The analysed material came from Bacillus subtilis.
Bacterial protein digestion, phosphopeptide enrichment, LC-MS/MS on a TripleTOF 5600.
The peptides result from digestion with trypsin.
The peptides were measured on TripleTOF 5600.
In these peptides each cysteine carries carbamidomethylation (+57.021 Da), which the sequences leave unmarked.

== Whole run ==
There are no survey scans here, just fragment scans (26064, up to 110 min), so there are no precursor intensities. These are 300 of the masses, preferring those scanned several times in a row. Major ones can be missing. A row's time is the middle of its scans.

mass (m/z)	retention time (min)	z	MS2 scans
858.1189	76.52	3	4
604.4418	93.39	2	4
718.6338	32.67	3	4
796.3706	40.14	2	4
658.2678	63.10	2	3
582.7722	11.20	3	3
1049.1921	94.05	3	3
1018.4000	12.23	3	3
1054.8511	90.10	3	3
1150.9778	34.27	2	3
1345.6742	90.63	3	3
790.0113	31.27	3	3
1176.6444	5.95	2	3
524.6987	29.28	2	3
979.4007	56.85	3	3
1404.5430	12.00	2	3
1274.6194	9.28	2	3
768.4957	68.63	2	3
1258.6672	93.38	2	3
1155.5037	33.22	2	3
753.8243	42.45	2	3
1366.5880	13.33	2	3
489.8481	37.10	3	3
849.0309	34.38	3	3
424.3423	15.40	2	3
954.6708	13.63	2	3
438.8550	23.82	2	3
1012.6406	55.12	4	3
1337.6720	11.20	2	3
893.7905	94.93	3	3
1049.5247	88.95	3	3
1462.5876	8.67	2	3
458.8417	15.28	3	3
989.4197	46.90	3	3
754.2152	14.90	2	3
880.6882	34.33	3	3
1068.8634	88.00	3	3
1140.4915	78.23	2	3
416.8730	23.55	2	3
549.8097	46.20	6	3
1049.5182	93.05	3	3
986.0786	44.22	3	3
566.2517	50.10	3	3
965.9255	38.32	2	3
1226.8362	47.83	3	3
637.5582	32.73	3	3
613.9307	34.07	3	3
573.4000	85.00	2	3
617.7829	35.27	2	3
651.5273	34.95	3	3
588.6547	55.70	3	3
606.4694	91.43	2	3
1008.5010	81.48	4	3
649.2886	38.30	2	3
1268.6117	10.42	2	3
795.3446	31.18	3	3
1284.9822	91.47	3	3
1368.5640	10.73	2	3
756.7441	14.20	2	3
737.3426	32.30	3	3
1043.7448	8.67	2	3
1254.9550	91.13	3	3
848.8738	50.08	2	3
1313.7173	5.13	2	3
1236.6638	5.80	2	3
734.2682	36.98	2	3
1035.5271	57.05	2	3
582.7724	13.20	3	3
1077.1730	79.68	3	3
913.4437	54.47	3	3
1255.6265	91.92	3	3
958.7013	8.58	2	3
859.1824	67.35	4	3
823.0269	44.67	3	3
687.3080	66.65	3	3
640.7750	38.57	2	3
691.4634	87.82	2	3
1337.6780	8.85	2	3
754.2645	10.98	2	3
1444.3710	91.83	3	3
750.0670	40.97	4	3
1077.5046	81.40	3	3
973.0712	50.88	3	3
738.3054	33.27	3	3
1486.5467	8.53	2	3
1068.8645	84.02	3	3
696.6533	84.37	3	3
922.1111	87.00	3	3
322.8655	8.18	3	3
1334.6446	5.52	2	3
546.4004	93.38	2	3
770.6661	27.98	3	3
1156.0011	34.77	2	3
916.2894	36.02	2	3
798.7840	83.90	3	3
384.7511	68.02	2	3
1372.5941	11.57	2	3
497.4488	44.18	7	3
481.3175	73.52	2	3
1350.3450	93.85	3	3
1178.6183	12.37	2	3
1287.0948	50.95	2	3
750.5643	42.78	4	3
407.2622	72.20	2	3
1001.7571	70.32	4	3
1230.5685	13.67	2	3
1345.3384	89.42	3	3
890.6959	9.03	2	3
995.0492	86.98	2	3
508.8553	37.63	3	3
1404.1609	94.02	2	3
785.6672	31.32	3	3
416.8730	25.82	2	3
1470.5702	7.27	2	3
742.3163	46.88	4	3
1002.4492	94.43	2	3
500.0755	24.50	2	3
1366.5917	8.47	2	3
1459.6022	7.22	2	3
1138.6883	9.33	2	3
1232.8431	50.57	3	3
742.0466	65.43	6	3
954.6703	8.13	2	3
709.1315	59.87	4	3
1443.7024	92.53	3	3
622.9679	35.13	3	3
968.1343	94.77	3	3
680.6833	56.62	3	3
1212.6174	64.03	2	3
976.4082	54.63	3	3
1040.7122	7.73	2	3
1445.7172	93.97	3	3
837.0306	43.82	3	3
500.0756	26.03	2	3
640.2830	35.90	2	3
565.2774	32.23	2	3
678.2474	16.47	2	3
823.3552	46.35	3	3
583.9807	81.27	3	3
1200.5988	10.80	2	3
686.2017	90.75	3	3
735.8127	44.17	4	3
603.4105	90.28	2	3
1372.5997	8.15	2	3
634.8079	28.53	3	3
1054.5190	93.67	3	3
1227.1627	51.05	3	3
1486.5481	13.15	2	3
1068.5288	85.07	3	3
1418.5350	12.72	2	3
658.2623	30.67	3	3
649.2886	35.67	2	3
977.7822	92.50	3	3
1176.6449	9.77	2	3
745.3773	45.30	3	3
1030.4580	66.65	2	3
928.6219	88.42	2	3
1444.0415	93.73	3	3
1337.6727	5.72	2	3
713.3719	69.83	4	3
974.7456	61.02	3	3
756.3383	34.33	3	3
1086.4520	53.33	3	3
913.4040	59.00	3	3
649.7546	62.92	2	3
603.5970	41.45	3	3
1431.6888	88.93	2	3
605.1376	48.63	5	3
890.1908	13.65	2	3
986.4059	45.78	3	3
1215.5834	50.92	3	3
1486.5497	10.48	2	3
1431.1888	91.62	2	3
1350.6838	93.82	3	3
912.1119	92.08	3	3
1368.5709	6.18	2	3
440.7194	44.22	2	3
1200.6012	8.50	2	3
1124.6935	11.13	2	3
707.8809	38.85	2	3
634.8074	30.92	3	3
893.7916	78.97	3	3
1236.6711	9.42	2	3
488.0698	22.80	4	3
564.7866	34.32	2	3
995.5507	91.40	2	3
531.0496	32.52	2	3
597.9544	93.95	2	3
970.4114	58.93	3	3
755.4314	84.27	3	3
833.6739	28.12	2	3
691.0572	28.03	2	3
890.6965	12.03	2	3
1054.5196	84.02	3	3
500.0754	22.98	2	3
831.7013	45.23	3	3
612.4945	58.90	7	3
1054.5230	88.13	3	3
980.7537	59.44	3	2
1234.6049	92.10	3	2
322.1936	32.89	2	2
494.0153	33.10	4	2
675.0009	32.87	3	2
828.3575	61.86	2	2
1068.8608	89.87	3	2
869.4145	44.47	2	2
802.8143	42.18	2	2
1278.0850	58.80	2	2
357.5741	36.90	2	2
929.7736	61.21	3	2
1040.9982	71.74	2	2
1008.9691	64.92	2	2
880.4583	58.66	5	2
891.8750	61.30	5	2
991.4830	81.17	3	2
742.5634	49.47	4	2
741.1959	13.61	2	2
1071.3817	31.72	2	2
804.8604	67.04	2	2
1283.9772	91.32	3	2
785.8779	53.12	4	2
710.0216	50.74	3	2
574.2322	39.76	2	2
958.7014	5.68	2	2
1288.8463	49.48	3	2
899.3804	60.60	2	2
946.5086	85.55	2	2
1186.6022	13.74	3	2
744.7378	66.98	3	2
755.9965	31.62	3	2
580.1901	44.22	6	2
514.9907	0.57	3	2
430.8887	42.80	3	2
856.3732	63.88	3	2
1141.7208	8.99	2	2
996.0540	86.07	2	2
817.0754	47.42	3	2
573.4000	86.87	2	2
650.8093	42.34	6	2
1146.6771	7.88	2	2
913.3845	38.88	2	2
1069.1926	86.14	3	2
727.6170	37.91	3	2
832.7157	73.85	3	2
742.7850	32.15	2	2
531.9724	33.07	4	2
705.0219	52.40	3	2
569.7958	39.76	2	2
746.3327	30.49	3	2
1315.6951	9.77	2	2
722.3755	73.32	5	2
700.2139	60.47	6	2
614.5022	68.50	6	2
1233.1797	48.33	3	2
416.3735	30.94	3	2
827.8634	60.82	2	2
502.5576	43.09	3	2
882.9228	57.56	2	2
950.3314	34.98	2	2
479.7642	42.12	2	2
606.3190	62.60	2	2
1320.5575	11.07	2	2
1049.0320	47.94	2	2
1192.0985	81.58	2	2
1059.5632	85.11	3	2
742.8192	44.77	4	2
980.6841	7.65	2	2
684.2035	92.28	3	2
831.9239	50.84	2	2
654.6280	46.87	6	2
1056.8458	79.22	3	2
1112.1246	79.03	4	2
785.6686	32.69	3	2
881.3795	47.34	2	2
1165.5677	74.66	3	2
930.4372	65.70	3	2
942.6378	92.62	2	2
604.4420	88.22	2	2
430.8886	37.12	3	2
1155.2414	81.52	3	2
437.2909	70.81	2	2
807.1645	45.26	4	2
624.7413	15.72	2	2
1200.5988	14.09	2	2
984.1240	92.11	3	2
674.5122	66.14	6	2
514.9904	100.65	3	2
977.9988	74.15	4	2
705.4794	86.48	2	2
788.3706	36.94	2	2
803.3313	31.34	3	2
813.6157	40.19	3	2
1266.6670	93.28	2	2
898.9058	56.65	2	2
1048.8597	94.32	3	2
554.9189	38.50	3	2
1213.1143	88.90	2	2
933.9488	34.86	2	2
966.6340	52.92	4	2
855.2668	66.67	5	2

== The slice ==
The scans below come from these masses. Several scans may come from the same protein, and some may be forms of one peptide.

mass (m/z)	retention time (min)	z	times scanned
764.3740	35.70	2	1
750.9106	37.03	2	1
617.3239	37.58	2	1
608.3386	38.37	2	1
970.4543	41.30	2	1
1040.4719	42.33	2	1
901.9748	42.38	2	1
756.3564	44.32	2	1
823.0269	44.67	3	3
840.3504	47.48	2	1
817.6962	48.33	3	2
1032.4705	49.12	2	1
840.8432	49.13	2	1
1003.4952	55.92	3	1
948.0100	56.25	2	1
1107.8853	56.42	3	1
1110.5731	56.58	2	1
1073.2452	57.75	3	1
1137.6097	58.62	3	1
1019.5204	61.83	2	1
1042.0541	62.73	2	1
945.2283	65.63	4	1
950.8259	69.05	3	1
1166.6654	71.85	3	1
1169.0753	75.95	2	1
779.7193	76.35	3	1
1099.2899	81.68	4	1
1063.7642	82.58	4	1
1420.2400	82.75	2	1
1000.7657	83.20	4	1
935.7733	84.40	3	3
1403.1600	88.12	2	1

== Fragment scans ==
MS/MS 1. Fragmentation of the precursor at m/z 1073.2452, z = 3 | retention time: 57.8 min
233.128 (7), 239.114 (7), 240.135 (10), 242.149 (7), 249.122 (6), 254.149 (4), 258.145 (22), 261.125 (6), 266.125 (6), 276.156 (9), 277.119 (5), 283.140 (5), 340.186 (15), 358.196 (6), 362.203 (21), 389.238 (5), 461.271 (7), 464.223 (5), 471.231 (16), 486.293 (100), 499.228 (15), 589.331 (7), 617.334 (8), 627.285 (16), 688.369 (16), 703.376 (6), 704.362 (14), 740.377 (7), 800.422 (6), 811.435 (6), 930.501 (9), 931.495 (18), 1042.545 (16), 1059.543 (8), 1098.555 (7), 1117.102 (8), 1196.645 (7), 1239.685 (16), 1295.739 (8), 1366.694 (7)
Peptide call: YPTHQIITELHRLAAGNVSEKAVAMPLEK with an M+1 precursor
P(correct): 70%
Not ruled out: YPTHQIITELHRLAAGN[+0.9840]VSEKAVAMPLEK 15%
A deamidated peptide is hard to tell from a heavier isotope of the unmodified one.
Source protein: NADH dehydrogenase-like protein YjlD (yjlD, P80861)
Fragments explained for the leading candidate: [(276.156, "y_2"), (389.238, "y_3"), (486.293, "y_4"), (617.334, "y_5"), (688.369, "y_6"), (1295.739, "y_24^2"), (261.125, "b_2"), (499.228, "b_4"), (627.285, "b_5"), (740.377, "b_6"), (1196.645, "b_10"), (258.145, "y_2-18"), (1042.545, "b_19-18^2"), (233.128, "a_2"), (239.114, "internal TH"), (242.149, "internal QI"), (266.125, "internal HQ"), (340.186, "internal PLE"), (464.223, "internal PTHQ"), (471.231, "internal MPLE")]

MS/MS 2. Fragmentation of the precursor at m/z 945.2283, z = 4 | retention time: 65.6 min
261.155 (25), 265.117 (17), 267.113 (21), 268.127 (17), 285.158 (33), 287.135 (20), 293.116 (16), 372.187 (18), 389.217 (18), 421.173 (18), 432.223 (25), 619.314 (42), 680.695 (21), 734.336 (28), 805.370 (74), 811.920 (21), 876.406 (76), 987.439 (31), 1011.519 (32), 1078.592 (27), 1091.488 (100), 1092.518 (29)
Peptide call: NAVFLKKWTQELQHTQSIYEQISQAADTEQNK with an M+1 precursor
P(correct): 80%
Not ruled out: none
Source protein: tRNA (adenine(22)-N(1))-methyltransferase (trmK, P54471), if the peptide is right
Peaks accounted for: [(261.155, "y_2"), (389.217, "y_3"), (619.314, "y_5"), (734.336, "y_6"), (805.370, "y_7"), (876.406, "y_8"), (1091.488, "y_10"), (285.158, "b_3"), (432.223, "b_4"), (680.695, "b_17^3"), (372.187, "y_3-17"), (987.439, "y_9-17"), (268.127, "b_3-17"), (1011.519, "b_17-18^2"), (265.117, "internal YE-28"), (287.135, "internal SQA"), (293.116, "internal YE"), (421.173, "internal YEQ")]

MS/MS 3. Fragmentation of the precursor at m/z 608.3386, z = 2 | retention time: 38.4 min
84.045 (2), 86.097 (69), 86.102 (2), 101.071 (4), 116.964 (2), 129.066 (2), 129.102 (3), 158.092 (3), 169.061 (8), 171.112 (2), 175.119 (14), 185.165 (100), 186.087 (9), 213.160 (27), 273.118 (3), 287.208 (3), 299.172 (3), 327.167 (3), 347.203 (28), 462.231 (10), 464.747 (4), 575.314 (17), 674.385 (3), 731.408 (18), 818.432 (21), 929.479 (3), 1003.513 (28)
Peptide call: VIGQSGVLDTAR
P(correct): 99%
Not ruled out: none
Source protein: Malate dehydrogenase (mdh, P49814)
Peaks accounted for: [(175.119, "y_1"), (347.203, "y_3"), (462.231, "y_4"), (575.314, "y_5"), (674.385, "y_6"), (731.408, "y_7"), (818.432, "y_8"), (1003.513, "y_10"), (213.160, "b_2"), (158.092, "y_1-17"), (464.747, "y_9-18^2"), (185.165, "a_2"), (171.112, "internal IG"), (186.087, "internal GQ"), (273.118, "internal GQS"), (299.172, "internal IGQ"), (84.045, "immonium Q-17"), (86.097, "immonium L/I"), (101.071, "immonium Q")]

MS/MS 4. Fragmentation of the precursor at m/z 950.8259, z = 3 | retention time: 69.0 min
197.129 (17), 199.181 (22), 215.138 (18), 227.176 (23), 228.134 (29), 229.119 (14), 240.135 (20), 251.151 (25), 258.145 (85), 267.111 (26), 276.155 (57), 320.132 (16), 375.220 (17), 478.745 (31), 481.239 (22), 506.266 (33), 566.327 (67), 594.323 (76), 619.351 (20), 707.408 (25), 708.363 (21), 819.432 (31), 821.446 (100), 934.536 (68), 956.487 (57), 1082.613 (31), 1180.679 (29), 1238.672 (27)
Peptide call: ILTEHLNIFVGLTDEAQHAEIMVEK
P(correct): 99%
Not ruled out: none
Source protein: DNA-directed RNA polymerase subunit alpha (rpoA, P20429)
Peaks accounted for: [(276.155, "y_2"), (375.220, "y_3"), (506.266, "y_4"), (619.351, "y_5"), (819.432, "y_7"), (956.487, "y_8"), (478.745, "y_8^2"), (227.176, "b_2"), (594.323, "b_5"), (707.408, "b_6"), (821.446, "b_7"), (934.536, "b_8"), (1180.679, "b_10"), (258.145, "y_2-18"), (199.181, "a_2"), (566.327, "a_5"), (197.129, "internal LT-18"), (215.138, "internal LT"), (228.134, "internal LN"), (229.119, "internal VE"), (251.151, "internal HL"), (267.111, "internal EH"), (481.239, "internal LTEH")]

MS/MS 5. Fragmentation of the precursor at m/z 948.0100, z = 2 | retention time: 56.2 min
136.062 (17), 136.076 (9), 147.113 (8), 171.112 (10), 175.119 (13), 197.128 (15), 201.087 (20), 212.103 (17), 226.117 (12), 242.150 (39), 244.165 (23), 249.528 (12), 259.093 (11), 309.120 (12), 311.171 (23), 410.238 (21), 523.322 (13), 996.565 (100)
Peptide call: AGLAEESQIPNVVLETPK
P(correct): 60%
Not ruled out: none
Source protein: Arginine--tRNA ligase (argS, P46906), if the peptide is right
Peaks accounted for: [(147.113, "y_1"), (244.165, "y_2"), (996.565, "y_9"), (242.150, "b_3"), (171.112, "internal GL"), (201.087, "internal AE"), (212.103, "internal PN"), (259.093, "internal EE"), (311.171, "internal PNV"), (410.238, "internal PNVV"), (523.322, "internal PNVVL")]

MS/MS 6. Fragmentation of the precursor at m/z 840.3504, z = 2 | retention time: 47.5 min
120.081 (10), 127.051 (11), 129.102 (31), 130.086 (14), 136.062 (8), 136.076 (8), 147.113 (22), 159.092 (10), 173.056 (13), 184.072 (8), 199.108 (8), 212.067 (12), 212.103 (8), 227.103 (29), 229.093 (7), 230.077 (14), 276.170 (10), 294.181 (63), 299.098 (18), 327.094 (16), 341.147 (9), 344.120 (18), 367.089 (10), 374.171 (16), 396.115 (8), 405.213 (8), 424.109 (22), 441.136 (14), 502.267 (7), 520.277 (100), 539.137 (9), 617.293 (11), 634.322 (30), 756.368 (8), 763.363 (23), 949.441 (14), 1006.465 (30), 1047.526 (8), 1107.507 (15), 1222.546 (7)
Peptide call: DGGNNDTGWENPEFK
P(correct): 99%
Not ruled out: none
Source protein: Oligopeptide ABC transporter periplasmic oligopeptide-binding protein OppA (oppA, A0A165B611)
Peaks accounted for: [(147.113, "y_1"), (294.181, "y_2"), (520.277, "y_4"), (634.322, "y_5"), (763.363, "y_6"), (949.441, "y_7"), (1006.465, "y_8"), (1107.507, "y_9"), (1222.546, "y_10"), (173.056, "b_2"), (230.077, "b_3"), (344.120, "b_4"), (129.102, "y_1-18"), (130.086, "y_1-17"), (276.170, "y_2-18"), (405.213, "y_3-18"), (502.267, "y_4-18"), (617.293, "y_5-17"), (212.067, "b_3-18"), (327.094, "b_4-17"), (441.136, "b_5-17"), (199.108, "internal PE-28"), (212.103, "internal NP"), (227.103, "internal PE"), (229.093, "internal NN"), (341.147, "internal ENP"), (374.171, "internal PEF"), (120.081, "immonium F"), (159.092, "immonium W")]

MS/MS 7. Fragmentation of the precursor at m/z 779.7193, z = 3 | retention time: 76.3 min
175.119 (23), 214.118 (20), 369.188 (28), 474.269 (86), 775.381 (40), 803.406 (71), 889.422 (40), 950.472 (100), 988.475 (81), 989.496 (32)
Peptide call: RPDYISAFWNVVNWDEVAR
P(correct): 90%
Not ruled out: none
Source protein: Superoxide dismutase [Mn] (sodA, P54375)
Peaks accounted for: [(175.119, "y_1"), (474.269, "y_4"), (775.381, "y_6"), (889.422, "y_7"), (988.475, "y_8"), (369.188, "b_3"), (803.406, "b_7"), (950.472, "b_8"), (214.118, "internal NV")]

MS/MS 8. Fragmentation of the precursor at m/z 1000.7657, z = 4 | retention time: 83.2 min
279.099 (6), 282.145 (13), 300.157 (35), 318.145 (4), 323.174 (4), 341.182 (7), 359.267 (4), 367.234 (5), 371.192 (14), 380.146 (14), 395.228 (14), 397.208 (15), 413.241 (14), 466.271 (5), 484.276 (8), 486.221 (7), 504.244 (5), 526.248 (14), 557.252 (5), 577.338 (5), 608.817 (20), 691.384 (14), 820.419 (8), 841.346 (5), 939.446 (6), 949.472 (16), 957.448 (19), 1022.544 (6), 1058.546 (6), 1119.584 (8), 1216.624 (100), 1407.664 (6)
Peptide call: EVALADGSTLTYDALVVGLGSVTAYFGIPGLEENSMVLK
P(correct): 90%
Not ruled out: none
Source protein: NADH dehydrogenase-like protein YjlD (yjlD, P80861)
Peaks accounted for: [(359.267, "y_3"), (577.338, "y_5"), (691.384, "y_6"), (820.419, "y_7"), (949.472, "y_8"), (1119.584, "y_10"), (1216.624, "y_11"), (608.817, "y_11^2"), (300.157, "b_3"), (413.241, "b_4"), (484.276, "b_5"), (1058.546, "b_11"), (1407.664, "b_14"), (282.145, "b_3-18"), (395.228, "b_4-18"), (466.271, "b_5-18"), (279.099, "internal YD"), (371.192, "internal ALAD"), (380.146, "internal TYD"), (397.208, "internal PGLE"), (486.221, "internal LEEN")]

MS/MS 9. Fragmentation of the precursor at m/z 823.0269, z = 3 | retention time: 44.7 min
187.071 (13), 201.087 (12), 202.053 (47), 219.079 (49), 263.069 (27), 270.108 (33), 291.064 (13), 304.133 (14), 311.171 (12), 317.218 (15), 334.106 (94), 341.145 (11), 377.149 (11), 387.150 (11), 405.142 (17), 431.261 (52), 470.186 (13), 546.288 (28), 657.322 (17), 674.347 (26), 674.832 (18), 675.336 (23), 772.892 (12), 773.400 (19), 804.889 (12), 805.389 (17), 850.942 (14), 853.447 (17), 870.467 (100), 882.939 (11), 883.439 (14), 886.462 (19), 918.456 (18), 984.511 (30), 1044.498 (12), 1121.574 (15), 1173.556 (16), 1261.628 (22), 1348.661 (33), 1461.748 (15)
Peptide call: AM[+15.9949]DAEAGVM[+15.9949]ISAS[+79.9663]HNPVQDNGIK
P(correct): 65%
Not ruled out: AM[+15.9949]DAEAGVM[+15.9949]IS[+79.9663]ASHNPVQDNGIK 35%
These differ only in where the modification sits.
Source protein: Phosphoglucosamine mutase (glmM, O34824)
Fragments explained for the leading candidate: [(317.218, "y_3"), (431.261, "y_4"), (546.288, "y_5"), (674.347, "y_6"), (870.467, "y_8"), (984.511, "y_9"), (1121.574, "y_10"), (219.079, "b_2"), (334.106, "b_3"), (405.142, "b_4"), (657.322, "y_6-17"), (853.447, "y_8-17"), (1261.628, "y_12-98"), (1348.661, "y_13-98"), (674.832, "y_13-98^2"), (1461.748, "y_14-98"), (804.889, "y_15-98^2"), (882.939, "y_17-98^2"), (918.456, "y_18-98^2"), (270.108, "b_3-64"), (341.145, "b_4-64"), (470.186, "b_5-64"), (377.149, "a_4"), (187.071, "internal DA"), (201.087, "internal AE"), (263.069, "internal M[+15.9949]D"), (304.133, "internal GVM[+15.9949]"), (311.171, "internal NPV"), (387.150, "internal DAEA"), (675.336, "y_13-98^2 isotope"), (805.389, "y_15-98^2 isotope"), (883.439, "y_17-98^2 isotope")]

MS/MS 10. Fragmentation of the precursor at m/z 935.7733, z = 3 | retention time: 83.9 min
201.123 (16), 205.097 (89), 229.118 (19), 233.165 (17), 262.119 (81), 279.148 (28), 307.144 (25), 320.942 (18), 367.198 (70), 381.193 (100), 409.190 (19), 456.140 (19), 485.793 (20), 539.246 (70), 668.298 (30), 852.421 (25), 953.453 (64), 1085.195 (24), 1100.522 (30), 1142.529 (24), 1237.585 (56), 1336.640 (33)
Peptide call: GFGFIEVEGGDDVFVHFTAIEGDGYK
P(correct): 90%
Not ruled out: none
Source protein: Cold shock protein CspD (cspD, P51777)
Peaks accounted for: [(367.198, "y_3"), (539.246, "y_5"), (668.298, "y_6"), (852.421, "y_8"), (953.453, "y_9"), (1100.522, "y_10"), (1237.585, "y_11"), (1336.640, "y_12"), (1142.529, "y_21^2"), (205.097, "b_2"), (262.119, "b_3"), (409.190, "b_4"), (381.193, "a_4"), (201.123, "internal EV-28"), (229.118, "internal EV")]

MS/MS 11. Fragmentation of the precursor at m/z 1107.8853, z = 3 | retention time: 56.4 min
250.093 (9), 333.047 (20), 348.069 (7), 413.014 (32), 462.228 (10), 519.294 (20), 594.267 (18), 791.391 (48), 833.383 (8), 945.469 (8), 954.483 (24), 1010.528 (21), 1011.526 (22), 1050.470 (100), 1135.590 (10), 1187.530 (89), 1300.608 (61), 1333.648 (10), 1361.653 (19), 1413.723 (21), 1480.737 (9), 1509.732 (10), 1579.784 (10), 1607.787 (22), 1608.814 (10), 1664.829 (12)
Peptide call: EALPGTIRGDYGMFVGKNIIHGSDSLESAER with an M+2 precursor
P(correct): 85%
Not ruled out: none
Source protein: Nucleoside diphosphate kinase (ndk, P31103)
Peaks accounted for: [(462.228, "y_4"), (791.391, "y_7"), (1050.470, "y_10"), (1187.530, "y_11"), (594.267, "y_11^2"), (1300.608, "y_12"), (1010.528, "b_10"), (1361.653, "b_13"), (1607.787, "b_15"), (1135.590, "b_21^2"), (1509.732, "y_14-18"), (945.469, "b_18-17^2"), (1579.784, "a_15"), (1011.526, "b_10 isotope")]

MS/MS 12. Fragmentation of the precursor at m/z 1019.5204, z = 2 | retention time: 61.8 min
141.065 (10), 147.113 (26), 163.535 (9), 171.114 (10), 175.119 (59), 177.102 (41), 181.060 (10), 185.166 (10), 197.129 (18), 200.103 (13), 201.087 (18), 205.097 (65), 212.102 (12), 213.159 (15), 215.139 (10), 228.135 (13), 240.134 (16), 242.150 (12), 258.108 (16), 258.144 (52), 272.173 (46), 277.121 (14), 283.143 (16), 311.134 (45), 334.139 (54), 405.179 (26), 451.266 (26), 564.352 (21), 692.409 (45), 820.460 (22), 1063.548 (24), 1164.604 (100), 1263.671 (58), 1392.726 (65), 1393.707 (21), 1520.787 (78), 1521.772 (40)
Peptide call: GFEALGAEVTNEQGAIYLR
P(correct): 99%
Not ruled out: none
Source protein: UDP-N-acetylglucosamine 1-carboxyvinyltransferase 2 (murAB, P19670)
Peaks accounted for: [(175.119, "y_1"), (451.266, "y_3"), (564.352, "y_4"), (692.409, "y_6"), (820.460, "y_7"), (1063.548, "y_9"), (1164.604, "y_10"), (1263.671, "y_11"), (1392.726, "y_12"), (1520.787, "y_14"), (205.097, "b_2"), (334.139, "b_3"), (405.179, "b_4"), (177.102, "a_2"), (171.114, "internal LG"), (201.087, "internal EA"), (242.150, "internal ALG"), (258.108, "internal EQ"), (277.121, "internal FE")]

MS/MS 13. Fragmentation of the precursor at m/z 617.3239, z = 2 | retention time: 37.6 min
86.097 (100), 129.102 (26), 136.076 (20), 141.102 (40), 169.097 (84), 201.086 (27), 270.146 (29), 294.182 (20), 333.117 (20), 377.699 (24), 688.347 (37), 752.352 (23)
Peptide call: APTLVTEEM[+15.9949]VK
P(correct): 90%
Not ruled out: none
Source protein: Alanine dehydrogenase (ald, Q08352)
Peaks accounted for: [(752.352, "y_6"), (169.097, "b_2"), (270.146, "b_3"), (129.102, "y_1-18"), (688.347, "y_6-64"), (141.102, "a_2"), (86.097, "immonium L/I")]

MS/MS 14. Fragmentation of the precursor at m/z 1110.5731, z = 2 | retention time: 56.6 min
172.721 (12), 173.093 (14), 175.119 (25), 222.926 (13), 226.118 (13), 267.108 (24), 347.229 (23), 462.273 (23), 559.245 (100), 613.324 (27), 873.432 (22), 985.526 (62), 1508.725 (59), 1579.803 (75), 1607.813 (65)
Peptide call: REGTDLSIITYGAMVHESLK
P(correct): 90%
Not ruled out: none
Source protein: Pyruvate dehydrogenase E1 component subunit beta (pdhB, P21882)
Peaks accounted for: [(347.229, "y_3"), (613.324, "y_5"), (559.245, "b_5"), (985.526, "b_9"), (1508.725, "b_14"), (1607.813, "b_15"), (1579.803, "a_15"), (267.108, "internal HE")]

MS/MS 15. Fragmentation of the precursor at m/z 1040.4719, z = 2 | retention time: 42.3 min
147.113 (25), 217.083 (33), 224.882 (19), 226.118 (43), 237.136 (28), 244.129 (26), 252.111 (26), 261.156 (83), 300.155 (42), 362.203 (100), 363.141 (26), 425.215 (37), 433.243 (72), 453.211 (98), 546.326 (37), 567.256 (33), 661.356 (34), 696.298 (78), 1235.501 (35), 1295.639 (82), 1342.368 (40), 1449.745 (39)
Peptide call: SEVHNEDM[+15.9949]YNAIDLATNK
P(correct): 99%
Not ruled out: none
Source protein: Ribosome hibernation promotion factor (yvyD, P28368)
Peaks accounted for: [(147.113, "y_1"), (261.156, "y_2"), (362.203, "y_3"), (433.243, "y_4"), (546.326, "y_5"), (661.356, "y_6"), (217.083, "b_2"), (453.211, "b_4"), (567.256, "b_5"), (696.298, "b_6"), (244.129, "y_2-17"), (425.215, "a_4"), (237.136, "internal VH"), (252.111, "internal HN"), (300.155, "internal AID")]

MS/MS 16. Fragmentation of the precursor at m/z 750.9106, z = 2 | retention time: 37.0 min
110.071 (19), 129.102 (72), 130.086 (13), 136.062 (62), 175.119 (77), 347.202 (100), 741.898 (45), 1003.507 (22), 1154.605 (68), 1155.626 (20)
Compared with scan 3, this peptide measures about 285.14 Da heavier. Shared peaks include scan 3's y_1, y_3 and y_10.
Peptide call: ERVIGQSGVLDTAR
P(correct): 60%
Not ruled out: none
Source protein: Malate dehydrogenase (mdh, P49814), if the peptide is right
Peaks accounted for: [(175.119, "y_1"), (347.202, "y_3"), (1003.507, "y_10"), (1154.605, "b_11"), (741.898, "parent-18^2")]

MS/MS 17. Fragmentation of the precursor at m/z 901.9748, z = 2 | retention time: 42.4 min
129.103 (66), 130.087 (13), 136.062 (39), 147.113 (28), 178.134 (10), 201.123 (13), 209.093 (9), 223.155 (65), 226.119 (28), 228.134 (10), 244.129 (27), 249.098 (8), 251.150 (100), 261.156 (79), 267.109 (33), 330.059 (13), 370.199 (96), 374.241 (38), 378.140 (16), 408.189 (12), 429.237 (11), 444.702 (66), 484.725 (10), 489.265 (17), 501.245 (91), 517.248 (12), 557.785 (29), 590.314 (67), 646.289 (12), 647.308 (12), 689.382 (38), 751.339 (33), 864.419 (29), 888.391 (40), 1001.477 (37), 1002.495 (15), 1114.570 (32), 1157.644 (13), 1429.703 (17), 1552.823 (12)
Peptide call: HLHEEGANLIVTDINK
P(correct): 99%
Not ruled out: none
Source protein: Leucine dehydrogenase (yqiT, P54531)
Peaks accounted for: [(147.113, "y_1"), (261.156, "y_2"), (374.241, "y_3"), (489.265, "y_4"), (590.314, "y_5"), (689.382, "y_6"), (1157.644, "y_11"), (251.150, "b_2"), (517.248, "b_4"), (646.289, "b_5"), (888.391, "b_8"), (444.702, "b_8^2"), (1001.477, "b_9"), (501.245, "b_9^2"), (1114.570, "b_10"), (557.785, "b_10^2"), (1429.703, "b_13"), (129.103, "y_1-18"), (130.087, "y_1-17"), (244.129, "y_2-17"), (370.199, "b_3-18"), (223.155, "a_2"), (201.123, "internal VT"), (228.134, "internal NL"), (249.098, "internal HE-18"), (267.109, "internal HE"), (429.237, "internal IVTD")]

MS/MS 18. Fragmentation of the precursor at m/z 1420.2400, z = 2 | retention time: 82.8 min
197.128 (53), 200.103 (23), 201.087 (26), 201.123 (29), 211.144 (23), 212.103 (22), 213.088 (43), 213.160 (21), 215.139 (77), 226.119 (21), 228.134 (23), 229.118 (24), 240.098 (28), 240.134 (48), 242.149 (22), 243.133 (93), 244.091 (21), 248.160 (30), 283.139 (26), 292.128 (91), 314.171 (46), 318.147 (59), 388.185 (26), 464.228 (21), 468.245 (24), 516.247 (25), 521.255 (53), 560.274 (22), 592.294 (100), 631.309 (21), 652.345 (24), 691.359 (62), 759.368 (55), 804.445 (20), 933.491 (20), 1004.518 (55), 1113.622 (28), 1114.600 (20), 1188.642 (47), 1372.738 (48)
Peptide call: ELYQATAIYSANAAAIAIAEIVAGSETK
P(correct): 90%
Not ruled out: none
Source protein: D-alanyl-D-alanine carboxypeptidase DacA (dacA, P08750)
Peaks accounted for: [(248.160, "y_2"), (464.228, "y_4"), (521.255, "y_5"), (592.294, "y_6"), (691.359, "y_7"), (804.445, "y_8"), (933.491, "y_9"), (1004.518, "y_10"), (1188.642, "y_12"), (243.133, "b_2"), (388.185, "b_3-18"), (516.247, "b_4-18"), (759.368, "b_7-18"), (215.139, "a_2"), (200.103, "internal QA"), (201.087, "internal AE"), (213.160, "internal IV"), (228.134, "internal VAG"), (292.128, "internal YQ"), (314.171, "internal IAE")]

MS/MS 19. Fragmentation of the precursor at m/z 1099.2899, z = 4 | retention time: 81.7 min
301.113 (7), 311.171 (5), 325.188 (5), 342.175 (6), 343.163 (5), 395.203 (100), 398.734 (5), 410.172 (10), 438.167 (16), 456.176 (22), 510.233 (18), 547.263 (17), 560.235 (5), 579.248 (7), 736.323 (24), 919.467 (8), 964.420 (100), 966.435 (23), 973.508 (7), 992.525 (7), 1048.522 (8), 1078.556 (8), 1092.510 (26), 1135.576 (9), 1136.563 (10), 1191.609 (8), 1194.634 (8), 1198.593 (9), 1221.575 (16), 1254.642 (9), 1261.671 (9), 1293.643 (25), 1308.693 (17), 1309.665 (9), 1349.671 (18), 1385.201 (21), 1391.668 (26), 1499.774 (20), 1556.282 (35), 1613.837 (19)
Peptide call: EYYINDAGNQINNLALSVEVRYFEALGLEKPMPEDGYR with an M+3 precursor
P(correct): 30%
Not ruled out: EYYINDAGNQIN[+0.9840]NLALSVEVRYFEALGLEKPMPEDGYR with an M+2 precursor 25%; EYYINDAGNQINN[+0.9840]LALSVEVRYFEALGLEKPMPEDGYR with an M+2 precursor 25%; EYYIN[+0.9840]DAGNQINNLALSVEVRYFEALGLEKPMPEDGYR with an M+2 precursor 5%
A deamidated peptide is hard to tell from a heavier isotope of the unmodified one.
Source protein: Arginine--tRNA ligase (argS, P46906)
Fragments explained for the leading candidate: [(395.203, "y_3"), (510.233, "y_4"), (736.323, "y_6"), (964.420, "y_8"), (1092.510, "y_9"), (1221.575, "y_10"), (1391.668, "y_12"), (1135.576, "y_19^2"), (1349.671, "y_23^2"), (1385.201, "y_24^2"), (1198.593, "y_32^3"), (456.176, "b_3"), (438.167, "b_3-18"), (301.113, "internal NDA"), (342.175, "internal INN"), (343.163, "internal IND")]

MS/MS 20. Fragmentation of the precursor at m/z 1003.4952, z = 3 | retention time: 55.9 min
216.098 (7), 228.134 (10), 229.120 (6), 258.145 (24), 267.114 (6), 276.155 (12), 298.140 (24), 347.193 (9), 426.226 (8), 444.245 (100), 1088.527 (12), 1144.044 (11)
Peptide call: AGLNTANGHVTYEAVARDLGYEYVPAEK
P(correct): 60%
Not ruled out: none
Source protein: Alanine dehydrogenase (ald, Q08352), if the peptide is right
Peaks accounted for: [(276.155, "y_2"), (347.193, "y_3"), (444.245, "y_4"), (258.145, "y_2-18"), (216.098, "internal NT"), (228.134, "internal LN"), (229.120, "internal DL"), (298.140, "internal PAE")]

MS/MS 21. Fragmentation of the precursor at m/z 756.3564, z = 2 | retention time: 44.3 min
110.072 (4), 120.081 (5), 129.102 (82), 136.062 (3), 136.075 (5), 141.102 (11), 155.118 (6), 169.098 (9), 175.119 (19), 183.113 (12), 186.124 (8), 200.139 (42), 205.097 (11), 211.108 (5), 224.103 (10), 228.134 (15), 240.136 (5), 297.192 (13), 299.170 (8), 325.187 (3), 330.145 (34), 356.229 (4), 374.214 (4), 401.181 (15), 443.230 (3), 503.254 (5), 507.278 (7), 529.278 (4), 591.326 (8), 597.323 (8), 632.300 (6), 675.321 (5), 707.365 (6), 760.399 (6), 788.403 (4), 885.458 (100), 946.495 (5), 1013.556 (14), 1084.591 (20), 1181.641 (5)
Peptide call: S[+79.9663]YPAKPINWAER
P(correct): 99%
Not ruled out: none
Source protein: Uncharacterized protein YpoC (ypoC, P39789)
Peaks accounted for: [(175.119, "y_1"), (675.321, "y_5"), (788.403, "y_6"), (885.458, "y_7"), (443.230, "y_7^2"), (1013.556, "y_8"), (507.278, "y_8^2"), (1084.591, "y_9"), (1181.641, "y_10"), (591.326, "y_10^2"), (330.145, "b_3-98"), (401.181, "b_4-98"), (529.278, "b_5-98"), (707.365, "parent-98^2"), (141.102, "internal PA-28"), (169.098, "internal PA"), (200.139, "internal AK"), (228.134, "internal IN"), (297.192, "internal PAK"), (325.187, "internal PIN"), (136.075, "immonium Y")]

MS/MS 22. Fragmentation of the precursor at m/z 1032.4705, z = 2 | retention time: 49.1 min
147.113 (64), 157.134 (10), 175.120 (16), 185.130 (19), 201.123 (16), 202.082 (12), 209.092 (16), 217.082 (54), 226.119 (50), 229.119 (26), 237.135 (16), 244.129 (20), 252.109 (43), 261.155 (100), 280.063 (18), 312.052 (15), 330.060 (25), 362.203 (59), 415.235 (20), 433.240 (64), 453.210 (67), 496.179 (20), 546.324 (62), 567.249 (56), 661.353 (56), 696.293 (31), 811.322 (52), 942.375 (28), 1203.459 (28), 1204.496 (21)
Compared with scan 15, this peptide measures about 16.00 Da lighter. Recurring here: that scan's b_5, b_6, y_1, y_2, y_3, y_4, y_5 and y_6.
Peptide call: SEVHNEDMYNAIDLATNK
P(correct): 99%
Not ruled out: none
Source protein: Ribosome hibernation promotion factor (yvyD, P28368)
Peaks accounted for: [(147.113, "y_1"), (261.155, "y_2"), (362.203, "y_3"), (433.240, "y_4"), (546.324, "y_5"), (661.353, "y_6"), (217.082, "b_2"), (453.210, "b_4"), (567.249, "b_5"), (696.293, "b_6"), (811.322, "b_7"), (244.129, "y_2-17"), (415.235, "y_4-18"), (157.134, "internal AI-28"), (185.130, "internal AI"), (201.123, "internal EV-28"), (229.119, "internal EV"), (237.135, "internal VH"), (252.109, "internal HN"), (496.179, "internal HNED")]

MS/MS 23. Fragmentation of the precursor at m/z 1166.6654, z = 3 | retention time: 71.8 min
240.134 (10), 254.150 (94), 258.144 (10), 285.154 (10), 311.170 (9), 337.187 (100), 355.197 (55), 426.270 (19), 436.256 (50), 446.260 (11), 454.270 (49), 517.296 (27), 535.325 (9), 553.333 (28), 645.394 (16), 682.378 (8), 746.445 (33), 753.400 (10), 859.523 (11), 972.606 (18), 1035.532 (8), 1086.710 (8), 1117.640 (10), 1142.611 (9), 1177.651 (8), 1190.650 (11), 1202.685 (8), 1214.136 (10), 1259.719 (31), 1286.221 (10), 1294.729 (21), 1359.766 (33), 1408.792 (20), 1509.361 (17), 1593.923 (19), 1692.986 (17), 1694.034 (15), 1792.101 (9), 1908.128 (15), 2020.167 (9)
Peptide call: NIPGVTVVEANGINVLDVVNHEKLLITKAAVEK with an M+1 precursor
P(correct): 40%
Not ruled out: NIPGVTVVEANGIN[+0.9840]VLDVVNHEKLLITKAAVEK 35%; N[+0.9840]IPGVTVVEANGINVLDVVNHEKLLITKAAVEK 5%; NIPGVTVVEAN[+0.9840]GINVLDVVNHEKLLITKAAVEK 5%
A deamidated peptide is hard to tell from a heavier isotope of the unmodified one.
Source protein: Large ribosomal subunit protein uL4 (rplD, P42921)
Fragments explained for the leading candidate: [(446.260, "y_4"), (517.296, "y_5"), (645.394, "y_6"), (746.445, "y_7"), (859.523, "y_8"), (972.606, "y_9"), (1593.923, "y_14"), (1692.986, "y_15"), (1792.101, "y_16"), (2020.167, "y_18"), (1294.729, "y_24^2"), (1408.792, "y_26^2"), (1142.611, "b_22^2"), (258.144, "y_2-18"), (1286.221, "y_24-17^2"), (254.150, "internal PGV"), (285.154, "internal NGI"), (355.197, "internal PGVT"), (553.333, "internal PGVTVV")]

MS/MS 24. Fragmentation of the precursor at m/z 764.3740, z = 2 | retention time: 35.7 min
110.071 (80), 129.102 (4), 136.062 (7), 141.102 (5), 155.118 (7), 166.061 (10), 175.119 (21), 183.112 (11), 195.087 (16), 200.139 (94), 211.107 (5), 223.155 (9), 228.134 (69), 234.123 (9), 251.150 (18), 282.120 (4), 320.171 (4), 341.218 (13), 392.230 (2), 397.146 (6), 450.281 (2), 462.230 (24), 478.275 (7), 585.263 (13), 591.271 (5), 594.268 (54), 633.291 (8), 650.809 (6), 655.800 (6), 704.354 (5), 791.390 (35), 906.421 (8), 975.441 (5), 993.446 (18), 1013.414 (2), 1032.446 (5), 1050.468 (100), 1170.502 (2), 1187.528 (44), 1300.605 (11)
Peptide call: NIIHGSDSLESAER
P(correct): 99%
Not ruled out: none
Source protein: Nucleoside diphosphate kinase (ndk, P31103)
Peaks accounted for: [(175.119, "y_1"), (462.230, "y_4"), (591.271, "y_5"), (704.354, "y_6"), (791.390, "y_7"), (906.421, "y_8"), (993.446, "y_9"), (1050.468, "y_10"), (1187.528, "y_11"), (594.268, "y_11^2"), (1300.605, "y_12"), (650.809, "y_12^2"), (228.134, "b_2"), (341.218, "b_3"), (478.275, "b_4"), (975.441, "y_9-18"), (1170.502, "y_11-17"), (585.263, "y_11-18^2"), (211.107, "b_2-17"), (200.139, "a_2"), (450.281, "a_4"), (195.087, "internal HG"), (223.155, "internal IH-28"), (251.150, "internal IH"), (282.120, "internal HGS"), (397.146, "internal HGSD"), (110.071, "immonium H")]

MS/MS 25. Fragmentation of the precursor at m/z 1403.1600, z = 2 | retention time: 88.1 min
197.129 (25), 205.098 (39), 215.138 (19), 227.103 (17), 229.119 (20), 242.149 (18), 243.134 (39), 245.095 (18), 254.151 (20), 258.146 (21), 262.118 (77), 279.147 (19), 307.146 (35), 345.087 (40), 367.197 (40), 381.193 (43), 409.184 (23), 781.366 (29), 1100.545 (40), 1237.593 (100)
Same neutral mass as scan 10, in a different charge state, but 4 min later. Recurring here: scan 10's b_2, b_3, b_4, y_3, y_10 and y_11.
Peptide call: GFGFIEVEGGDDVFVHFTAIEGDGYK
P(correct): 90%
Not ruled out: none
Source protein: Cold shock protein CspD (cspD, P51777)
Peaks accounted for: [(367.197, "y_3"), (781.366, "y_7"), (1100.545, "y_10"), (1237.593, "y_11"), (205.098, "b_2"), (262.118, "b_3"), (409.184, "b_4"), (381.193, "a_4"), (215.138, "internal IE-28"), (229.119, "internal EV"), (243.134, "internal IE")]

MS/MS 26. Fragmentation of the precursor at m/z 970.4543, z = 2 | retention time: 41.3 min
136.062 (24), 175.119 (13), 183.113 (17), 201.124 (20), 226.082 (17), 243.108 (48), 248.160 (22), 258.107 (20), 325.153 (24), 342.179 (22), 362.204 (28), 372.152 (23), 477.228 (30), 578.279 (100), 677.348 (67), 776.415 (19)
Peptide call: EVNQEVQS[+79.9663]GLVVTDNTK
P(correct): 90%
Not ruled out: none
Source protein: Methyl-accepting chemotaxis protein McpB (mcpB, P39215)
Peaks accounted for: [(248.160, "y_2"), (362.204, "y_3"), (477.228, "y_4"), (578.279, "y_5"), (677.348, "y_6"), (776.415, "y_7"), (325.153, "b_3-18"), (201.124, "a_2"), (243.108, "internal NQ"), (258.107, "internal QE"), (342.179, "internal VNQ"), (372.152, "internal NQE")]

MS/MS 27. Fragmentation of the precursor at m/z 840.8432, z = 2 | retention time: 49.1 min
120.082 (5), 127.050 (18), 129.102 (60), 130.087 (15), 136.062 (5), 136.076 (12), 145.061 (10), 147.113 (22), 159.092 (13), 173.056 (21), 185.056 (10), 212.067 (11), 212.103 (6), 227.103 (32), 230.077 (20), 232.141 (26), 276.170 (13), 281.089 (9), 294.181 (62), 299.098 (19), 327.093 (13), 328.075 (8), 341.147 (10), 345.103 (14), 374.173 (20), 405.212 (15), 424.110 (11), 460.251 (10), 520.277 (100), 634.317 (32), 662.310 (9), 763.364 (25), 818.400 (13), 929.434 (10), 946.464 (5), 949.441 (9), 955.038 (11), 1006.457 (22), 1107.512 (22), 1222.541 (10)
Relative to scan 6, the neutral mass is about 0.99 Da heavier. The peaks in common include that scan's y_2, y_4, y_5, y_6, y_7, y_8, y_9 and y_10. Moved by the same mass: that scan's b_4 to 345.103.
Peptide call: DGGN[+0.9840]NDTGWENPEFK
P(correct): 90%
Not ruled out: DGGNN[+0.9840]DTGWENPEFK 5%
These differ only in where the modification sits.
Source protein: Oligopeptide ABC transporter periplasmic oligopeptide-binding protein OppA (oppA, A0A165B611)
Fragments explained for the leading candidate: [(147.113, "y_1"), (294.181, "y_2"), (520.277, "y_4"), (634.317, "y_5"), (763.364, "y_6"), (949.441, "y_7"), (1006.457, "y_8"), (1107.512, "y_9"), (1222.541, "y_10"), (173.056, "b_2"), (230.077, "b_3"), (345.103, "b_4"), (129.102, "y_1-18"), (130.087, "y_1-17"), (276.170, "y_2-18"), (405.212, "y_3-18"), (212.067, "b_3-18"), (327.093, "b_4-18"), (328.075, "b_4-17"), (145.061, "a_2"), (212.103, "internal NP"), (227.103, "internal PE"), (341.147, "internal ENP"), (374.173, "internal PEF"), (120.082, "immonium F"), (159.092, "immonium W")]

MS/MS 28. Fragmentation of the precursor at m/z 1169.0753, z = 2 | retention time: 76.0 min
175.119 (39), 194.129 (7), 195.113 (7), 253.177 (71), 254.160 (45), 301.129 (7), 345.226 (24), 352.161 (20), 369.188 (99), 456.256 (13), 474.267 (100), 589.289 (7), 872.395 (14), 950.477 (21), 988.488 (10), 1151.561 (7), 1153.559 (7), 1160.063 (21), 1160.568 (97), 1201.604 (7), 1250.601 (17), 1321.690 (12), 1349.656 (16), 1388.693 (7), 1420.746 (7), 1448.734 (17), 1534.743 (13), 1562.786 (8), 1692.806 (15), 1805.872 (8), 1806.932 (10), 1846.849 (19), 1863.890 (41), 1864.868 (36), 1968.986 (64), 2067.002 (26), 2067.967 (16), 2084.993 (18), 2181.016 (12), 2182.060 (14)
The same neutral mass as scan 7, in a different charge state and at about the same time. The peaks in common include scan 7's b_3, b_8, y_1, y_4 and y_8.
Peptide call: RPDYISAFWNVVNWDEVAR
P(correct): 99%
Not ruled out: none
Source protein: Superoxide dismutase [Mn] (sodA, P54375)
Peaks accounted for: [(175.119, "y_1"), (345.226, "y_3"), (474.267, "y_4"), (589.289, "y_5"), (988.488, "y_8"), (1201.604, "y_10"), (1534.743, "y_12"), (1692.806, "y_14"), (1805.872, "y_15"), (1968.986, "y_16"), (2181.016, "y_18"), (254.160, "b_2"), (369.188, "b_3"), (950.477, "b_8"), (1250.601, "b_10"), (1349.656, "b_11"), (1448.734, "b_12"), (1562.786, "b_13"), (1863.890, "b_15"), (456.256, "y_4-18"), (872.395, "y_7-17"), (352.161, "b_3-17"), (1846.849, "b_15-17"), (1420.746, "a_12"), (1160.063, "parent-18^2"), (1160.568, "parent-17^2"), (301.129, "internal WN")]

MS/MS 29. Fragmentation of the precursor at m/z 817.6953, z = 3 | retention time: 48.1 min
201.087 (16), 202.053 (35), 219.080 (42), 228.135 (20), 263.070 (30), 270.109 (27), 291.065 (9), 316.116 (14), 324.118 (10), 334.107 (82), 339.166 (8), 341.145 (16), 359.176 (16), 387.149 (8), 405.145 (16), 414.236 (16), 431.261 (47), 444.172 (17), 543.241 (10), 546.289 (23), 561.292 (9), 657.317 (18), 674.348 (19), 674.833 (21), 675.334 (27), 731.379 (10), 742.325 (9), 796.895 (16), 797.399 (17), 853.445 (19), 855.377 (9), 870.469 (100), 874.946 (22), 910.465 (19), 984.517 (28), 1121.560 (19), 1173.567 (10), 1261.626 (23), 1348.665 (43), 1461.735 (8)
Peptide call: AM[+15.9949]DAEAGVMISAS[+79.9663]HNPVQDNGIK
P(correct): 70%
Not ruled out: AM[+15.9949]DAEAGVMIS[+79.9663]ASHNPVQDNGIK 30%
These differ only in where the modification sits.
Source protein: Phosphoglucosamine mutase (glmM, O34824)
Fragments explained for the leading candidate: [(431.261, "y_4"), (546.289, "y_5"), (674.348, "y_6"), (870.469, "y_8"), (984.517, "y_9"), (1121.560, "y_10"), (561.292, "y_10^2"), (219.080, "b_2"), (334.107, "b_3"), (405.145, "b_4"), (414.236, "y_4-17"), (657.317, "y_6-17"), (853.445, "y_8-17"), (1261.626, "y_12-98"), (1348.665, "y_13-98"), (674.833, "y_13-98^2"), (1461.735, "y_14-98"), (731.379, "y_14-98^2"), (796.895, "y_15-98^2"), (874.946, "y_17-98^2"), (910.465, "y_18-98^2"), (270.109, "b_3-64"), (341.145, "b_4-64"), (742.325, "b_15-98^2"), (201.087, "internal AE"), (228.135, "internal VQ"), (263.070, "internal M[+15.9949]D"), (316.116, "internal DAE"), (359.176, "internal AGVM"), (387.149, "internal DAEA"), (675.334, "y_13-98^2 isotope"), (797.399, "y_15-98^2 isotope")]

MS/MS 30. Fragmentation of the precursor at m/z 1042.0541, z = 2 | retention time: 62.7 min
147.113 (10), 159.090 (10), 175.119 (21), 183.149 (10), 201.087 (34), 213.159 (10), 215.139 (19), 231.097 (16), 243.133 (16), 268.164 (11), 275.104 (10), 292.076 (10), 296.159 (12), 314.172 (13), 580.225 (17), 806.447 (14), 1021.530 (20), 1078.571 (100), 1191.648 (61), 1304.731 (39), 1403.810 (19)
Peptide call: ATEYDVVILGGGTGGYVAAIR with an M+1 precursor
P(correct): 90%
Not ruled out: none
Source protein: Dihydrolipoyl dehydrogenase (bfmBC, P54533)
Peaks accounted for: [(175.119, "y_1"), (806.447, "y_8"), (1021.530, "y_11"), (1078.571, "y_12"), (1191.648, "y_13"), (1304.731, "y_14"), (1403.810, "y_15"), (580.225, "b_5"), (213.159, "internal VI"), (231.097, "internal TE"), (314.172, "internal DVV")]

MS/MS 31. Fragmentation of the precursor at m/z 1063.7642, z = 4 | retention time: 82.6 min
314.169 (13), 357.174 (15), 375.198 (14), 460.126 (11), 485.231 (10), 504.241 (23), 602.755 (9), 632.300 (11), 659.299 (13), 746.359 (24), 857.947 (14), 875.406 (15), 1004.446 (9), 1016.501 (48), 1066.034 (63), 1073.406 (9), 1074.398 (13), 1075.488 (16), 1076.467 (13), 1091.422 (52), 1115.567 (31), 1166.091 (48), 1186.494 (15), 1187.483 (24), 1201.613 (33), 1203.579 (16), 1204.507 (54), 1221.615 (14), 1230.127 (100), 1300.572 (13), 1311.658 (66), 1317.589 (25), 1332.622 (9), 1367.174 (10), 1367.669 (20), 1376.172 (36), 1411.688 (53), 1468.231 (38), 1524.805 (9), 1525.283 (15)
Peptide call: LQDQFNDDDLILAEYGATVVGMEILREKAEEIEEEAR
P(correct): 90%
Not ruled out: none
Source protein: Global transcriptional regulator CodY (codY, P39779)
Peaks accounted for: [(375.198, "y_3"), (504.241, "y_4"), (875.406, "y_7"), (1004.446, "y_8"), (1075.488, "y_9"), (1203.579, "y_10"), (1332.622, "y_11"), (857.947, "y_14^2"), (1016.501, "y_17^2"), (1066.034, "y_18^2"), (1115.567, "y_19^2"), (1166.091, "y_20^2"), (1201.613, "y_21^2"), (1230.127, "y_22^2"), (1311.658, "y_23^2"), (1376.172, "y_24^2"), (1411.688, "y_25^2"), (1468.231, "y_26^2"), (357.174, "b_3"), (485.231, "b_4"), (632.300, "b_5"), (1091.422, "b_9"), (1204.507, "b_10"), (1317.589, "b_11"), (1221.615, "y_22-17^2"), (1367.174, "y_24-18^2"), (1367.669, "y_24-17^2"), (1073.406, "b_9-18"), (1074.398, "b_9-17"), (1186.494, "b_10-18"), (1187.483, "b_10-17"), (1300.572, "b_11-17"), (314.169, "internal LAE"), (460.126, "internal NDDD")]

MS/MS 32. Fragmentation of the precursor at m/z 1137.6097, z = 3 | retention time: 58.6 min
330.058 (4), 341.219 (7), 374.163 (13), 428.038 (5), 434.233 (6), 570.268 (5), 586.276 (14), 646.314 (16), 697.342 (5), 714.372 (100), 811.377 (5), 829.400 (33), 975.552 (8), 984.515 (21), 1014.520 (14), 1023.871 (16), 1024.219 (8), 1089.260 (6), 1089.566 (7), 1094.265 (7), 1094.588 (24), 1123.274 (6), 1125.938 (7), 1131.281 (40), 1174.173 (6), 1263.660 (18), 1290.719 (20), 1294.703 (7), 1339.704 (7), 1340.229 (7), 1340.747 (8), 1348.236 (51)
Peptide call: EAAIRALQAAGLEVTAIRDVTPVPHN[+0.9840]GCRPPK with an M+2 precursor
P(correct): 60%
Not ruled out: none
Source protein: Small ribosomal subunit protein uS11 (rpsK, P04969), if the peptide is right
Peaks accounted for: [(341.219, "y_3"), (714.372, "y_6"), (829.400, "y_7"), (1294.703, "b_13"), (975.552, "b_19^2"), (1290.719, "b_25^2"), (1348.236, "b_26^2"), (697.342, "y_6-17"), (1131.281, "parent-17^3"), (374.163, "internal GCR")]

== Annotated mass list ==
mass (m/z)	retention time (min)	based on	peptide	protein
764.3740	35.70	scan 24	NIIHGSDSLESAER	ndk
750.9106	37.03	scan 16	ERVIGQSGVLDTAR (uncertain)	mdh, if the peptide is right
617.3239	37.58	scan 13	APTLVTEEM[+15.9949]VK	ald
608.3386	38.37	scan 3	VIGQSGVLDTAR	mdh
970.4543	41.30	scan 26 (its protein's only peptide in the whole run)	EVNQEVQS[+79.9663]GLVVTDNTK	mcpB (rests on one peptide)
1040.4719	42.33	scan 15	SEVHNEDM[+15.9949]YNAIDLATNK	yvyD
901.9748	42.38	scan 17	HLHEEGANLIVTDINK	yqiT
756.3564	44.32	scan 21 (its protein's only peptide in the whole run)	S[+79.9663]YPAKPINWAER	ypoC (rests on one peptide)
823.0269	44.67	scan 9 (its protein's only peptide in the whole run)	AM[+15.9949]DAEAGVM[+15.9949]ISAS[+79.9663]HNPVQDNGIK (site uncertain)	glmM (rests on one peptide)
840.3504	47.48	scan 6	DGGNNDTGWENPEFK	oppA
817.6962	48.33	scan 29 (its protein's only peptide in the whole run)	AM[+15.9949]DAEAGVMISAS[+79.9663]HNPVQDNGIK (site uncertain)	glmM (rests on one peptide)
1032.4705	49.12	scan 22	SEVHNEDMYNAIDLATNK	yvyD
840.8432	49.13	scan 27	DGGN[+0.9840]NDTGWENPEFK (site uncertain)	oppA
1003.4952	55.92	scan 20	AGLNTANGHVTYEAVARDLGYEYVPAEK (uncertain)	ald, if the peptide is right
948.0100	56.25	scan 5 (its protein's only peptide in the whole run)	AGLAEESQIPNVVLETPK (uncertain)	argS, if the peptide is right (rests on one peptide)
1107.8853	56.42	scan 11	EALPGTIRGDYGMFVGKNIIHGSDSLESAER with an M+2 precursor	ndk
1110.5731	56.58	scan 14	REGTDLSIITYGAMVHESLK	pdhB
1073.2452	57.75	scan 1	YPTHQIITELHRLAAGNVSEKAVAMPLEK with an M+1 precursor (uncertain)	yjlD
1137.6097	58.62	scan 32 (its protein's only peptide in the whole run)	EAAIRALQAAGLEVTAIRDVTPVPHN[+0.9840]GCRPPK with an M+2 precursor (uncertain)	rpsK, if the peptide is right (rests on one peptide)
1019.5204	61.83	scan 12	GFEALGAEVTNEQGAIYLR	murAB
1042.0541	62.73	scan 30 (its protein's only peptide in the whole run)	ATEYDVVILGGGTGGYVAAIR with an M+1 precursor	bfmBC (rests on one peptide)
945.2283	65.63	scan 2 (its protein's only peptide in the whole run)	NAVFLKKWTQELQHTQSIYEQISQAADTEQNK with an M+1 precursor (uncertain)	trmK, if the peptide is right (rests on one peptide)
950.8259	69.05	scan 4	ILTEHLNIFVGLTDEAQHAEIMVEK	rpoA
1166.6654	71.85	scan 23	NIPGVTVVEANGINVLDVVNHEKLLITKAAVEK with an M+1 precursor (uncertain)	rplD
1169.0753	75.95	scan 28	RPDYISAFWNVVNWDEVAR	sodA
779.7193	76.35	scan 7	RPDYISAFWNVVNWDEVAR	sodA
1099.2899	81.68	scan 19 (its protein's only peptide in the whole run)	EYYINDAGNQINNLALSVEVRYFEALGLEKPMPEDGYR with an M+3 precursor (uncertain)	argS (rests on one peptide)
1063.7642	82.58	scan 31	LQDQFNDDDLILAEYGATVVGMEILREKAEEIEEEAR	codY
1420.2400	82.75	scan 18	ELYQATAIYSANAAAIAIAEIVAGSETK	dacA
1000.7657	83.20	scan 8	EVALADGSTLTYDALVVGLGSVTAYFGIPGLEENSMVLK	yjlD
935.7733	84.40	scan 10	GFGFIEVEGGDDVFVHFTAIEGDGYK	cspD
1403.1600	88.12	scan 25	GFGFIEVEGGDDVFVHFTAIEGDGYK	cspD

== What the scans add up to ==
- Scans 1 and 8: 2 peptides of NADH dehydrogenase-like protein YjlD (yjlD, P80861). These scans cover residues 38-66 and 89-127 of its 392 residues.
- Scans 11 and 24: 2 peptides of Nucleoside diphosphate kinase (ndk, P31103). These scans cover residues 96-126 of its 149 residues.